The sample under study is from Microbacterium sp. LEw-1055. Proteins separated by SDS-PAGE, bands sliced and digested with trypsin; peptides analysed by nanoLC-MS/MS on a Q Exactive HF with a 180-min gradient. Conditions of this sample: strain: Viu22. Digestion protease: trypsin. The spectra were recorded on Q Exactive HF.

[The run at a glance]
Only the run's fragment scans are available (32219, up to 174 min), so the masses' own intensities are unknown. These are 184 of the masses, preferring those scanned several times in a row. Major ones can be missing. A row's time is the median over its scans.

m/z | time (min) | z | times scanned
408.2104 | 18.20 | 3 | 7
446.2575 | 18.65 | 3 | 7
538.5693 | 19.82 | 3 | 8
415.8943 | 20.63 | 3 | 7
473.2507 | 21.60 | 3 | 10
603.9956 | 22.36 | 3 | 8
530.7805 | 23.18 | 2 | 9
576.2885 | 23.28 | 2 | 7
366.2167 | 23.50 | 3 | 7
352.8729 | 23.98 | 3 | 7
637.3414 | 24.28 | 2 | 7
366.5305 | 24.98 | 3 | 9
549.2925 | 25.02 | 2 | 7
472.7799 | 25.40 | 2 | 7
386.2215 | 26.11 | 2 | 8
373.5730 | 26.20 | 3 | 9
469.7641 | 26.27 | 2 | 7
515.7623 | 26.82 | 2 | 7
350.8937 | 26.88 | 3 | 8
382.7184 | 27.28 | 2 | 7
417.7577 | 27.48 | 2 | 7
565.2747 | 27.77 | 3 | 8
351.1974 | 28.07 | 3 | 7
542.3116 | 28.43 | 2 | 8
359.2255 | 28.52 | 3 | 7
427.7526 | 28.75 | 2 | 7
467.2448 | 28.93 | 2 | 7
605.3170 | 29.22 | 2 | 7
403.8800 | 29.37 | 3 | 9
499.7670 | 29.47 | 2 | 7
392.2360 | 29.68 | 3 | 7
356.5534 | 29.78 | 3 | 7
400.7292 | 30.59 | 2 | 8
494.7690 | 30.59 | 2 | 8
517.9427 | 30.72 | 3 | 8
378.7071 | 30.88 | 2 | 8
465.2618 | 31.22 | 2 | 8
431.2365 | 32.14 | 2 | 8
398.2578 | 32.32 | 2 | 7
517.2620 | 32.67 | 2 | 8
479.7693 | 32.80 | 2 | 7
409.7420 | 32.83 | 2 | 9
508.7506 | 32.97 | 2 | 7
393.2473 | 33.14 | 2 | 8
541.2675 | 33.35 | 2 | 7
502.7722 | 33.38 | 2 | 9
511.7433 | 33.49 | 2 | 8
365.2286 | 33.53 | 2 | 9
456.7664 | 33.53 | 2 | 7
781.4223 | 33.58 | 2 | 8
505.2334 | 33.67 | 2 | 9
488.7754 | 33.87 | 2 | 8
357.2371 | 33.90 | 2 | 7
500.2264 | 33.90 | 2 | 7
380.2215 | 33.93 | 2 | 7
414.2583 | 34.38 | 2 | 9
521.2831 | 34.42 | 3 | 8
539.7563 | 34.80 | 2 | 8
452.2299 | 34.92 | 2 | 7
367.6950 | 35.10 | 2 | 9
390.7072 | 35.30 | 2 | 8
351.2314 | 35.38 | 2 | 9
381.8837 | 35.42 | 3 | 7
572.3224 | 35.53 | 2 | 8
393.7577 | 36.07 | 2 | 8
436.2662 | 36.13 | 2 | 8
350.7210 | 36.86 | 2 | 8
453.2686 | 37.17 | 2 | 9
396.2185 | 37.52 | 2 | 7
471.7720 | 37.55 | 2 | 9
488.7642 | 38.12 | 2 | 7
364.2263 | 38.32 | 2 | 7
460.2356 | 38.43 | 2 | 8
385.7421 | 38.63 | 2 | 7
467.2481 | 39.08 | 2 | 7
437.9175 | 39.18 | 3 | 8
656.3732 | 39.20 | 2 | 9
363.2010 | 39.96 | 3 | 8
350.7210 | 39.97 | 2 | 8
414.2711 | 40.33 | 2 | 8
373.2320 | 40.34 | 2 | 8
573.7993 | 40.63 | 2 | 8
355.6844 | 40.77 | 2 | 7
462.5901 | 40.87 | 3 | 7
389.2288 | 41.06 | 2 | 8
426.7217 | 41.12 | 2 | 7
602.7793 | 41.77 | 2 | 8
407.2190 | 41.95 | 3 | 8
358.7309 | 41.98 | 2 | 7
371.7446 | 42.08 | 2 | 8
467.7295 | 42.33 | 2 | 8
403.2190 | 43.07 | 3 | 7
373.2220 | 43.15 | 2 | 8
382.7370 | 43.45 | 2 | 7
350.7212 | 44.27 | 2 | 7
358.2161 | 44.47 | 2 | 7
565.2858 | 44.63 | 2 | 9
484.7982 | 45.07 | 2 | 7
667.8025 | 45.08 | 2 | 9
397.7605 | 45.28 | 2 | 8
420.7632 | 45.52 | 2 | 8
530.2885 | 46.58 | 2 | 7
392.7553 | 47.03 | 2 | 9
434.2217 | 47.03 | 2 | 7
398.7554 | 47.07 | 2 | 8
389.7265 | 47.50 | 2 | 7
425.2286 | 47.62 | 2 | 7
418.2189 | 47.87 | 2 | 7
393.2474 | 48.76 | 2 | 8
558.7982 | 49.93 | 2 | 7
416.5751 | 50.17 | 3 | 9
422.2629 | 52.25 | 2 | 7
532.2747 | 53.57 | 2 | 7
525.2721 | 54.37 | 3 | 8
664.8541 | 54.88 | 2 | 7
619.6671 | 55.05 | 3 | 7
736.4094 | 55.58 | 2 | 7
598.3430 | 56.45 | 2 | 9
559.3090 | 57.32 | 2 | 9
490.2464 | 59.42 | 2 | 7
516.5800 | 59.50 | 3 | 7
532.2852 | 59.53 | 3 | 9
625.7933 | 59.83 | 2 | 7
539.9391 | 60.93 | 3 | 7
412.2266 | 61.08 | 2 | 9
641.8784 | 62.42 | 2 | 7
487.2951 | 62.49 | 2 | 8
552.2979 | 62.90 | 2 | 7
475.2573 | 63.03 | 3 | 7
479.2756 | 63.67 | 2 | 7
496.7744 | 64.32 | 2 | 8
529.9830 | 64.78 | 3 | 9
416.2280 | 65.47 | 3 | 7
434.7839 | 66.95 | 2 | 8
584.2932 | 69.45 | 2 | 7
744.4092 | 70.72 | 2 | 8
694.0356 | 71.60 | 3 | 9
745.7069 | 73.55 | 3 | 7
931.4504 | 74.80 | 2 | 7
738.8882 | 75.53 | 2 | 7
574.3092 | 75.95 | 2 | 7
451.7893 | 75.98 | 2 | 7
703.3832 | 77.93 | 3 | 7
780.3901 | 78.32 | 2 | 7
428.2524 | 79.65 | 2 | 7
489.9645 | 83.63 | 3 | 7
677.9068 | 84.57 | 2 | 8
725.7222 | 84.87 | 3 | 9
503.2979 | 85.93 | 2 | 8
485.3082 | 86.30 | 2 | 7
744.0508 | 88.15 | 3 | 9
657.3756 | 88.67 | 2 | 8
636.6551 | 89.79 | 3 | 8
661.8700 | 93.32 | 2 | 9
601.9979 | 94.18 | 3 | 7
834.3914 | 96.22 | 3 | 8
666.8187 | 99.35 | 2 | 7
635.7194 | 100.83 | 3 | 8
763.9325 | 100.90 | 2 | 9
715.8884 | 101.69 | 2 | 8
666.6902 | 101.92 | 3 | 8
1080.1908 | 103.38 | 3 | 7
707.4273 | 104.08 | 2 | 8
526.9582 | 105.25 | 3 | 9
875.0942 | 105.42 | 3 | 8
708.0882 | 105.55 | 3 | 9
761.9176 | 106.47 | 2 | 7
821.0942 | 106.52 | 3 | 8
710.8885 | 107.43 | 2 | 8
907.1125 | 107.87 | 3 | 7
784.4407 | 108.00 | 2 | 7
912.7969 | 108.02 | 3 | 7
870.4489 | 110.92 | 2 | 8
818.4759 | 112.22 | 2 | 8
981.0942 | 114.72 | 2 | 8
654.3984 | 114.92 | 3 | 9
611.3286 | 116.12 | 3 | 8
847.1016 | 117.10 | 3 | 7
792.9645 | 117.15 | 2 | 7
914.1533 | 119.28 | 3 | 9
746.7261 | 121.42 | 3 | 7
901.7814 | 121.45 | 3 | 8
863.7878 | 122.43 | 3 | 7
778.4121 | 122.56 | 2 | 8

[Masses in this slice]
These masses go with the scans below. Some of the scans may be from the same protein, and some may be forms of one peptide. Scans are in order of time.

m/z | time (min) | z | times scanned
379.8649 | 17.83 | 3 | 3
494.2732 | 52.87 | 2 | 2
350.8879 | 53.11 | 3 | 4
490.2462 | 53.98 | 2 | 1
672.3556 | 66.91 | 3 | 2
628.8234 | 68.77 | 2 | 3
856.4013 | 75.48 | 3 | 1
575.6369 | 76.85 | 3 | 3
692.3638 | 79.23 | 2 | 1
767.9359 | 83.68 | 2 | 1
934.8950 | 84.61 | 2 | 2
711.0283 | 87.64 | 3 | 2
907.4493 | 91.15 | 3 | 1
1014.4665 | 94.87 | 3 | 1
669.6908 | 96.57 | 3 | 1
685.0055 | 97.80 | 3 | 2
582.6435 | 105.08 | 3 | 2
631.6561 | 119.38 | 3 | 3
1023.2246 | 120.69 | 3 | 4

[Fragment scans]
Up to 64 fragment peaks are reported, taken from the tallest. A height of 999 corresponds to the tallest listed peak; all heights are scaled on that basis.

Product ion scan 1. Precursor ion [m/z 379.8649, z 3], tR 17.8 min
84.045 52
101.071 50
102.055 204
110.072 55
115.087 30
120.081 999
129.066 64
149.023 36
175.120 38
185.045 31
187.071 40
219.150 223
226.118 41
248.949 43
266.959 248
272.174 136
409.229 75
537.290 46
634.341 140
Peak assignments: 175.120 y1 +R; 272.174 y2 +P; 409.229 y3 +H; 537.290 y4 +Q; 634.341 y5 +P; 219.150 a2; 129.066 AG internal; 187.071 GE internal; 226.118 PQ internal; 84.045 imm E-H2O; 101.071 imm Q; 102.055 imm E; 110.072 imm H; 120.081 imm F
Top candidate: FVAGEPQHPR [firm, 99%]

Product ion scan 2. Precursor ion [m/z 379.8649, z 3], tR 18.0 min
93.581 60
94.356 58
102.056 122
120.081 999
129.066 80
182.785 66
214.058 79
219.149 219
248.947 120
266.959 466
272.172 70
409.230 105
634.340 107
Same precursor as scan 1 and at about the same time. The peaks in common include scan 1's y2, y3 and y5.
Peak assignments: 272.172 y2 +PR; 409.230 y3 +H; 634.340 y5 +PQ; 219.149 a2; 129.066 AG internal; 102.056 imm E; 120.081 imm F
Top candidate: FVAGEPQHPR [good, 90%]

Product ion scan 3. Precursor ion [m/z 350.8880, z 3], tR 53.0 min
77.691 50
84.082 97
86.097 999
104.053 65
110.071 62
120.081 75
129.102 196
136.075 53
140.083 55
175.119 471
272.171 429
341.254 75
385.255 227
Peak assignments: 175.119 y1 +R; 272.171 y2 +P; 385.255 y3 +L; 341.254 b3 +LKV; 84.082 imm K-NH3; 86.097 imm L/I; 104.053 imm M
Top candidate: LKVPPMLPR [firm, 99%]
Source protein: Polyphosphate kinase (ppk, A0A147F6V8, Microbacterium testaceum)

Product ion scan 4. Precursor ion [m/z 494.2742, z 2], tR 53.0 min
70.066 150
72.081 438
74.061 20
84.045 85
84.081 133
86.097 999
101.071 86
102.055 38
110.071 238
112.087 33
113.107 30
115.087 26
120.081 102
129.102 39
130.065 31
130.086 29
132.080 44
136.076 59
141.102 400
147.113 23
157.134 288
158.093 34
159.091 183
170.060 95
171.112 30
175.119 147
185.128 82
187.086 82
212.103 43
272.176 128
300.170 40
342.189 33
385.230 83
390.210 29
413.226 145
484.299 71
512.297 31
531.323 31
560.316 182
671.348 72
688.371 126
Peak assignments: 175.119 y1 +R; 390.210 y4 +TGG; 560.316 y6 +GL; 688.371 y7 +Q; 300.170 b2 +IW; 158.093 y1-NH3; 671.348 y7-NH3; 272.176 a2; 74.061 imm T; 84.045 imm Q-NH3; 86.097 imm L/I; 101.071 imm Q; 112.087 imm R-NH3; 159.091 imm W
Top candidate: IWQGLTGGR [good, 95%]

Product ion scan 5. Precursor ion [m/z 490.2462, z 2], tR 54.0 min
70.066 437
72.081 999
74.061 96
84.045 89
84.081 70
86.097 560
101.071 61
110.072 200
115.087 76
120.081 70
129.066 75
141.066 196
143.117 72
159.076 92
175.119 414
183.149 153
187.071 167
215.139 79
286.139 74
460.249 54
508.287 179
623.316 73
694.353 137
Peak assignments: 175.119 y1 +R; 508.287 y4 +FVS; 623.316 y5 +D; 694.353 y6 +A; 187.071 b2 +AD; 286.139 b3 +V; 159.076 a2; 72.081 imm V; 120.081 imm F
Top candidate: ADVADFVSR [firm, 99%]

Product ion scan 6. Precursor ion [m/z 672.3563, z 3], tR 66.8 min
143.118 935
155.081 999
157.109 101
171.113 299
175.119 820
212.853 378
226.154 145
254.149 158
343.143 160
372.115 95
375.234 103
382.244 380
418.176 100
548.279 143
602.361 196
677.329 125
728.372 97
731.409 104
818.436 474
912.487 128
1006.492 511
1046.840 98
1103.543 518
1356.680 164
Peak assignments: 175.119 y1 +R; 375.234 y3 +TV; 602.361 y5 +NI; 731.409 y6 +E; 818.436 y7 +S; 1006.492 y9 +GM; 1103.543 y10 +P; 1356.680 y13 +PGV; 171.113 b2 +GI; 418.176 b4 +C(cam)S; 912.487 b9; 157.109 y1-H2O; 143.118 a2; 155.081 PG internal; 226.154 KP internal; 254.149 PGV internal; 382.244 KPGV internal
Top candidate: GIC(cam)SIKPGVPGMSENITVR [good, 90%]
Source protein: Polyphosphate kinase (ppk, A0A147F6V8, Microbacterium testaceum)

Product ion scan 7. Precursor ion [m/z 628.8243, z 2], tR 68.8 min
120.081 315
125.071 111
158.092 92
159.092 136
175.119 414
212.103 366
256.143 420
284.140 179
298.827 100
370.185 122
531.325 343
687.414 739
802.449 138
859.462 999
Peak assignments: 175.119 y1 +R; 531.325 y5; 687.414 y7 +GV; 802.449 y8 +D; 859.462 y9 +G; 212.103 b3 +GGP; 158.092 y1-NH3; 256.143 PW-CO internal; 284.140 PW internal; 159.092 imm W
Top candidate: GGPWGDGVAATLR [firm, 99%]

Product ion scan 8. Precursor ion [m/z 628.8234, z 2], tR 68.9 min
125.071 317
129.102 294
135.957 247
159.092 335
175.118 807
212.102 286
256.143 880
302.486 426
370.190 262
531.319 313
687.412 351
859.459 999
Same precursor as scan 7 and at about the same time. The peaks in common include that scan's b3, y1, y5, y7 and y9.
Peak assignments: 175.118 y1 +R; 531.319 y5; 687.412 y7 +GV; 859.459 y9 +GD; 212.102 b3 +GGP; 159.092 imm W
Top candidate: GGPWGDGVAATLR [good, 90%]

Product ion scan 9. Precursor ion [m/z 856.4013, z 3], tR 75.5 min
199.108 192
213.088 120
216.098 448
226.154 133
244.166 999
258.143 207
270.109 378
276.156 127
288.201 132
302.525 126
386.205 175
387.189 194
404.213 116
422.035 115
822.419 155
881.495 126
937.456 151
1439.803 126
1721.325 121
Peak assignments: 276.156 y2 +EK; 404.213 y3 +Q; 937.456 y8; 216.098 b2 +SQ; 258.143 y2-H2O; 386.205 y3-H2O; 387.189 y3-NH3; 270.109 PDG internal
Top candidate: SQNSSTSAVPTPDGPGFDAYAIQEK [tentative, 60%]

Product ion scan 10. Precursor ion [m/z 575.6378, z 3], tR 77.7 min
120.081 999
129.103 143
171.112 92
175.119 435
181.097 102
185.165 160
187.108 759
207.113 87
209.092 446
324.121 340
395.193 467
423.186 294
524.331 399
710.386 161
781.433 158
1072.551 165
Peak assignments: 175.119 y1 +R; 524.331 y4 +HVI; 710.386 y6 +AD; 781.433 y7 +A; 1072.551 y10 +GSF; 209.092 b2-H2O; 324.121 b3-H2O; 423.186 b4-H2O; 171.112 IG internal; 120.081 imm F
Top candidate: EPDVVIGSFAADHVIR [good, 90%]

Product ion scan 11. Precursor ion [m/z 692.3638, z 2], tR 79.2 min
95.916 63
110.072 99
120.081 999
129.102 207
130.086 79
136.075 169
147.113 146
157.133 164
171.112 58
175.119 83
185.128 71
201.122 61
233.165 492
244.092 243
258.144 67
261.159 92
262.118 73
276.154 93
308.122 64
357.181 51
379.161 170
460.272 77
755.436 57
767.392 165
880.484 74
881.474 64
Peak assignments: 147.113 y1 +K; 276.154 y2 +E; 460.272 y4 +AI; 767.392 y7 +SGY; 880.484 y8 +L; 261.159 b2 +LF; 129.102 y1-H2O; 130.086 y1-NH3; 258.144 y2-H2O; 233.165 a2; 157.133 AI-CO internal; 185.128 AI internal; 201.122 LS internal; 244.092 NE internal; 262.118 FN internal; 308.122 SGY internal; 379.161 SGYA internal; 120.081 imm F; 136.075 imm Y
Top candidate: LFNELSGYAIEK [firm, 99%]
Source protein: Polyphosphate kinase (ppk, A0A147F6V8, Microbacterium testaceum)

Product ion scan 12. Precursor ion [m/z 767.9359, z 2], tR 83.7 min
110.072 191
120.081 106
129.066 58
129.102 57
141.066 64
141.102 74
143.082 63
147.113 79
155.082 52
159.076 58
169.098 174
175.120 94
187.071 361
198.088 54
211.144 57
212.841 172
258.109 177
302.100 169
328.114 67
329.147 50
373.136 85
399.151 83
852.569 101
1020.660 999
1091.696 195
Peak assignments: 175.120 y1 +R; 852.569 y8; 1020.660 y10 +PA; 1091.696 y11 +A; 187.071 b2 +GE; 302.100 b3 +D; 373.136 b4 +A; 159.076 a2; 141.102 AP-CO internal; 143.082 AA internal; 169.098 AP internal; 211.144 PL internal; 258.109 DAA internal; 329.147 DAAA internal
Top candidate: GEDAAAPAPLVAVVVR [good, 90%]

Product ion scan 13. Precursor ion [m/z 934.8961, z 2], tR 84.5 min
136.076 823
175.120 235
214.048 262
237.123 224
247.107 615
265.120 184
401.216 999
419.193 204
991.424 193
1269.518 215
Peak assignments: 175.120 y1 +R; 401.216 y3 +PE; 1269.518 y10; 265.120 b2 +YT; 247.107 b2-H2O; 419.193 b4-H2O; 237.123 a2; 136.076 imm Y
Top candidate: YTATYYDASMWDPER [good, 90%]

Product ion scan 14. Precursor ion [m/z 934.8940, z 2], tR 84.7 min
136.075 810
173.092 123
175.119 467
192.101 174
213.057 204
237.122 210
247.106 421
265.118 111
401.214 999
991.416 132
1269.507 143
The same precursor as scan 13 and at about the same time. Recurring here: scan 13's b2, y1, y3 and y10.
Peak assignments: 175.119 y1 +R; 401.214 y3 +PE; 1269.507 y10; 265.118 b2 +YT; 247.106 b2-H2O; 237.122 a2; 173.092 TA internal; 136.075 imm Y
Top candidate: YTATYYDASMWDPER [good, 90%]

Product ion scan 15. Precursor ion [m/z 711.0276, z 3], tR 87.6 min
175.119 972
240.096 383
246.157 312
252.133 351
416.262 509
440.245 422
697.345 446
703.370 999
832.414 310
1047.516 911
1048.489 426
Peak assignments: 175.119 y1 +R; 246.157 y2 +A; 416.262 y4 +AV; 703.370 y7 +TAD; 832.414 y8 +E; 1047.516 y10 +SQ; 697.345 b7; 240.096 b2-H2O
Top candidate: EQPTAAVISSVSQETADAVAR picked at isotope +1 [good, 90%]

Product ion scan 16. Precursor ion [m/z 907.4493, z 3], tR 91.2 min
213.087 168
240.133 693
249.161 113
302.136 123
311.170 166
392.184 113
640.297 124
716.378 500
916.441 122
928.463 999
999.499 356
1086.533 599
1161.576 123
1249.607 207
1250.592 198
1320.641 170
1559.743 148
Peak assignments: 716.378 y5; 928.463 y7 +PD; 999.499 y8 +A; 1086.533 y9 +S; 1249.607 y10 +Y; 1320.641 y11 +A; 1559.743 y14 +PAA; 1161.576 b11; 640.297 b7-NH3; 916.441 b9-NH3; 213.087 DP internal; 240.133 PAA internal; 302.136 SDV internal; 311.170 PAAA internal; 392.184 YLD internal
Top candidate: LAGNSDVLYLDPAAAYSAPDYQIHR [good, 90%]

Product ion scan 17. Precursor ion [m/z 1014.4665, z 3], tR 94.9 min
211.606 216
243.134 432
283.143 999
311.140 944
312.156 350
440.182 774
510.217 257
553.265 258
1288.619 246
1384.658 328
Peak assignments: 1384.658 y14; 311.140 b2 +YF; 440.182 b3 +E; 553.265 b4 +L; 243.134 y2-H2O; 283.143 a2; 312.156 PVD internal; 510.217 PPAED internal
Top candidate: YFELYDAQQSPVDTPPAEDAAKGEGTEL [tentative, 60%]

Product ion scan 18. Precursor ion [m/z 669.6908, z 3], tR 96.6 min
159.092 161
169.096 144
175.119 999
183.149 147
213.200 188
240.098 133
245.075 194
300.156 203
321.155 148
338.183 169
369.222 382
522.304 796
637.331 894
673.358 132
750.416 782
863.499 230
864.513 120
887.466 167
Peak assignments: 175.119 y1 +R; 338.183 y2 +Y; 522.304 y4 +AL; 637.331 y5 +D; 750.416 y6 +I; 863.499 y7 +I; 887.466 b8; 321.155 y2-NH3; 245.075 DE internal; 300.156 IDA internal
Top candidate: IKVNSMVDEQIIDALYR [firm, 99%]
Source protein: a variant or close relative of Polyphosphate kinase (ppk, A0A147F6V8, Microbacterium testaceum)

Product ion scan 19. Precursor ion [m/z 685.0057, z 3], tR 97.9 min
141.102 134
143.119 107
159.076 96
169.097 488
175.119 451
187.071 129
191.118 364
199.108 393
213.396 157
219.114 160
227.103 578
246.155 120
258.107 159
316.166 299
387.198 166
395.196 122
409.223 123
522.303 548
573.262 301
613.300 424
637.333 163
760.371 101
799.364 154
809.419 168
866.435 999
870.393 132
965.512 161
Peak assignments: 175.119 y1 +R; 246.155 y2 +A; 409.223 y3 +Y; 522.303 y4 +L; 637.333 y5 +D; 809.419 y7 +TA; 866.435 y8 +G; 965.512 y9 +V; 219.114 b2 +FA; 316.166 b3 +P; 613.300 b6 +EPA; 760.371 b7 +F; 191.118 a2; 141.102 AP-CO internal; 159.076 GT internal; 169.097 AP internal; 187.071 AD internal; 199.108 PE-CO internal; 227.103 PE internal; 258.107 AAD internal; 395.196 APEP internal
Top candidate: FAPEPAFAADAVGTADLYAR [firm, 99%]

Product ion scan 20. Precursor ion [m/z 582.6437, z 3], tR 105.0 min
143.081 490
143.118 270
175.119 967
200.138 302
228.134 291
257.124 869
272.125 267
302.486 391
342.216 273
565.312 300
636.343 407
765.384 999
Peak assignments: 175.119 y1 +R; 565.312 y5; 636.343 y6 +A; 765.384 y7 +E; 143.081 b2 +AA; 257.124 b3 +N; 200.138 NI-CO internal; 228.134 NI internal; 272.125 VGD internal
Top candidate: AANIVGDVAAVEAFTAAR [good, 90%]

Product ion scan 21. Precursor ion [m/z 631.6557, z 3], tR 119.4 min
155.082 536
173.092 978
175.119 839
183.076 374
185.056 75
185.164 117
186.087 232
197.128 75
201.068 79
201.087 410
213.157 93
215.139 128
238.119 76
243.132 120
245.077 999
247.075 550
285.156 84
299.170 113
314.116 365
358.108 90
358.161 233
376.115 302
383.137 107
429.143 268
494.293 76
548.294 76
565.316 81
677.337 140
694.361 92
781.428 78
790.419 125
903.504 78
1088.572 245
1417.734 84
Peak assignments: 175.119 y1 +R; 494.293 y3 +YR; 565.316 y4 +A; 694.361 y5 +E; 781.428 y13^2; 201.087 b2 +EA; 548.294 y4-NH3; 677.337 y5-NH3; 790.419 y6-NH3; 903.504 y7-NH3; 1088.572 y9-NH3; 183.076 b2-H2O; 314.116 b3-H2O; 429.143 b4-H2O; 173.092 a2; 186.087 AN internal; 215.139 EL-CO internal; 243.132 EL internal; 245.077 DE internal; 247.075 MD internal; 285.156 VAN internal; 299.170 ANL internal; 358.108 MDE-H2O internal; 358.161 DEL internal; 376.115 MDE internal
Top candidate: EAMDELVANLIEAYRR [good, 90%]

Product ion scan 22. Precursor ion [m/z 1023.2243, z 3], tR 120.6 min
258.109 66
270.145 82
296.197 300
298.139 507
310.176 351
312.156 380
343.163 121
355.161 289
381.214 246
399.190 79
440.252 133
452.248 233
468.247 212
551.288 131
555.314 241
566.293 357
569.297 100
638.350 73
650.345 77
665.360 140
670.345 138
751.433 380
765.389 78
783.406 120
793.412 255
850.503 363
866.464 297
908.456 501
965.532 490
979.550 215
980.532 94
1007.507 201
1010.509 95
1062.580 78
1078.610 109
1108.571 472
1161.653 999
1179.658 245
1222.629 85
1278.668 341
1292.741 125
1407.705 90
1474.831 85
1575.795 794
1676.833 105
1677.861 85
Peak assignments: 310.176 y2 +YK; 381.214 y3 +A; 452.248 y4 +A; 566.293 y5 +N; 665.360 y6 +V; 793.412 y7 +Q; 908.456 y8 +D; 1007.507 y9 +V; 1108.571 y10 +T; 1278.668 y12 +GL; 1407.705 y13 +E; 1575.795 y15 +PA; 1676.833 y16 +T; 296.197 b3 +VPV; 638.350 b7; 751.433 b8 +I; 850.503 b9 +V; 965.532 b10 +D; 1078.610 b11 +L; 1179.658 b12 +T; 1292.741 b13 +I; 1161.653 b12-H2O; 1474.831 b15-H2O; 258.109 AEG internal; 270.145 TPA internal; 298.139 PAE internal; 343.163 VDQ internal; 355.161 PAEG internal; 468.247 PAEGL internal; 555.314 PTGSIV internal
Top candidate: VPVPTGSIVDLTIVTPAEGLTVDQVNAAYK [firm, 99%]

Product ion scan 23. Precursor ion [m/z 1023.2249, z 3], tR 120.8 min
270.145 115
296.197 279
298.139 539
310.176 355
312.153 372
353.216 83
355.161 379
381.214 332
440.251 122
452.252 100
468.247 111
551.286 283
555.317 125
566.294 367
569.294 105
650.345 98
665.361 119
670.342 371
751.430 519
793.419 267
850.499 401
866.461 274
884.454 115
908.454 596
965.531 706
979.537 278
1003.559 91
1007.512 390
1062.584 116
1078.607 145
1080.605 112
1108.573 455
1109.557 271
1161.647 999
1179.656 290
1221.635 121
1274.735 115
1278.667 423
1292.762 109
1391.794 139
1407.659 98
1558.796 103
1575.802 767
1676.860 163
Same precursor as scan 22 and at about the same time. Recurring here: that scan's y6, y7, y8, y9, y10, y12, y15 and y16.
Peak assignments: 310.176 y2 +YK; 381.214 y3 +A; 452.252 y4 +A; 566.294 y5 +N; 665.361 y6 +V; 793.419 y7 +Q; 908.454 y8 +D; 1007.512 y9 +V; 1108.573 y10 +T; 1221.635 y11 +L; 1278.667 y12 +G; 1575.802 y15 +PAE; 1676.860 y16 +T; 296.197 b3 +VPV; 751.430 b8; 850.499 b9 +V; 965.531 b10 +D; 1078.607 b11 +L; 1179.656 b12 +T; 1292.762 b13 +I; 1391.794 b14 +V; 1558.796 y15-NH3; 1161.647 b12-H2O; 1274.735 b13-H2O; 270.145 TPA internal; 298.139 PAE internal; 355.161 PAEG internal; 468.247 PAEGL internal; 555.317 PTGSIV internal; 569.294 PAEGLT internal
Top candidate: VPVPTGSIVDLTIVTPAEGLTVDQVNAAYK [firm, 99%]

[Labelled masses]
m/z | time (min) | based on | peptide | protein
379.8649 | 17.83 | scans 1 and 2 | FVAGEPQHPR | -
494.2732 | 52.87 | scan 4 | IWQGLTGGR | -
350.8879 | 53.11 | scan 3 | LKVPPMLPR | ppk
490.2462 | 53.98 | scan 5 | ADVADFVSR | -
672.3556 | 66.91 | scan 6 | GIC(cam)SIKPGVPGMSENITVR | ppk
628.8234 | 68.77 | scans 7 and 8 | GGPWGDGVAATLR | -
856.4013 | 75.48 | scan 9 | SQNSSTSAVPTPDGPGFDAYAIQEK (uncertain) | -
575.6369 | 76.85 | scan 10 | EPDVVIGSFAADHVIR | -
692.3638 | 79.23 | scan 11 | LFNELSGYAIEK | ppk
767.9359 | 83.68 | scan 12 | GEDAAAPAPLVAVVVR | -
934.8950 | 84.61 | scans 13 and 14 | YTATYYDASMWDPER | -
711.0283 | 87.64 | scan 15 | EQPTAAVISSVSQETADAVAR picked at isotope +1 | -
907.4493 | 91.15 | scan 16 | LAGNSDVLYLDPAAAYSAPDYQIHR | -
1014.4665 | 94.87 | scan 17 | YFELYDAQQSPVDTPPAEDAAKGEGTEL (uncertain) | -
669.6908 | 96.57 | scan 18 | IKVNSMVDEQIIDALYR | a variant or close relative of ppk
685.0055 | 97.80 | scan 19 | FAPEPAFAADAVGTADLYAR | -
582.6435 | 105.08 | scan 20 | AANIVGDVAAVEAFTAAR | -
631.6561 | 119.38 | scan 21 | EAMDELVANLIEAYRR | -
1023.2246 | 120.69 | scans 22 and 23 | VPVPTGSIVDLTIVTPAEGLTVDQVNAAYK | -

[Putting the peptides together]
- Scans 3, 6, 11 and 18: 4 peptides of Polyphosphate kinase (ppk, A0A147F6V8, Microbacterium testaceum) or of its close relatives.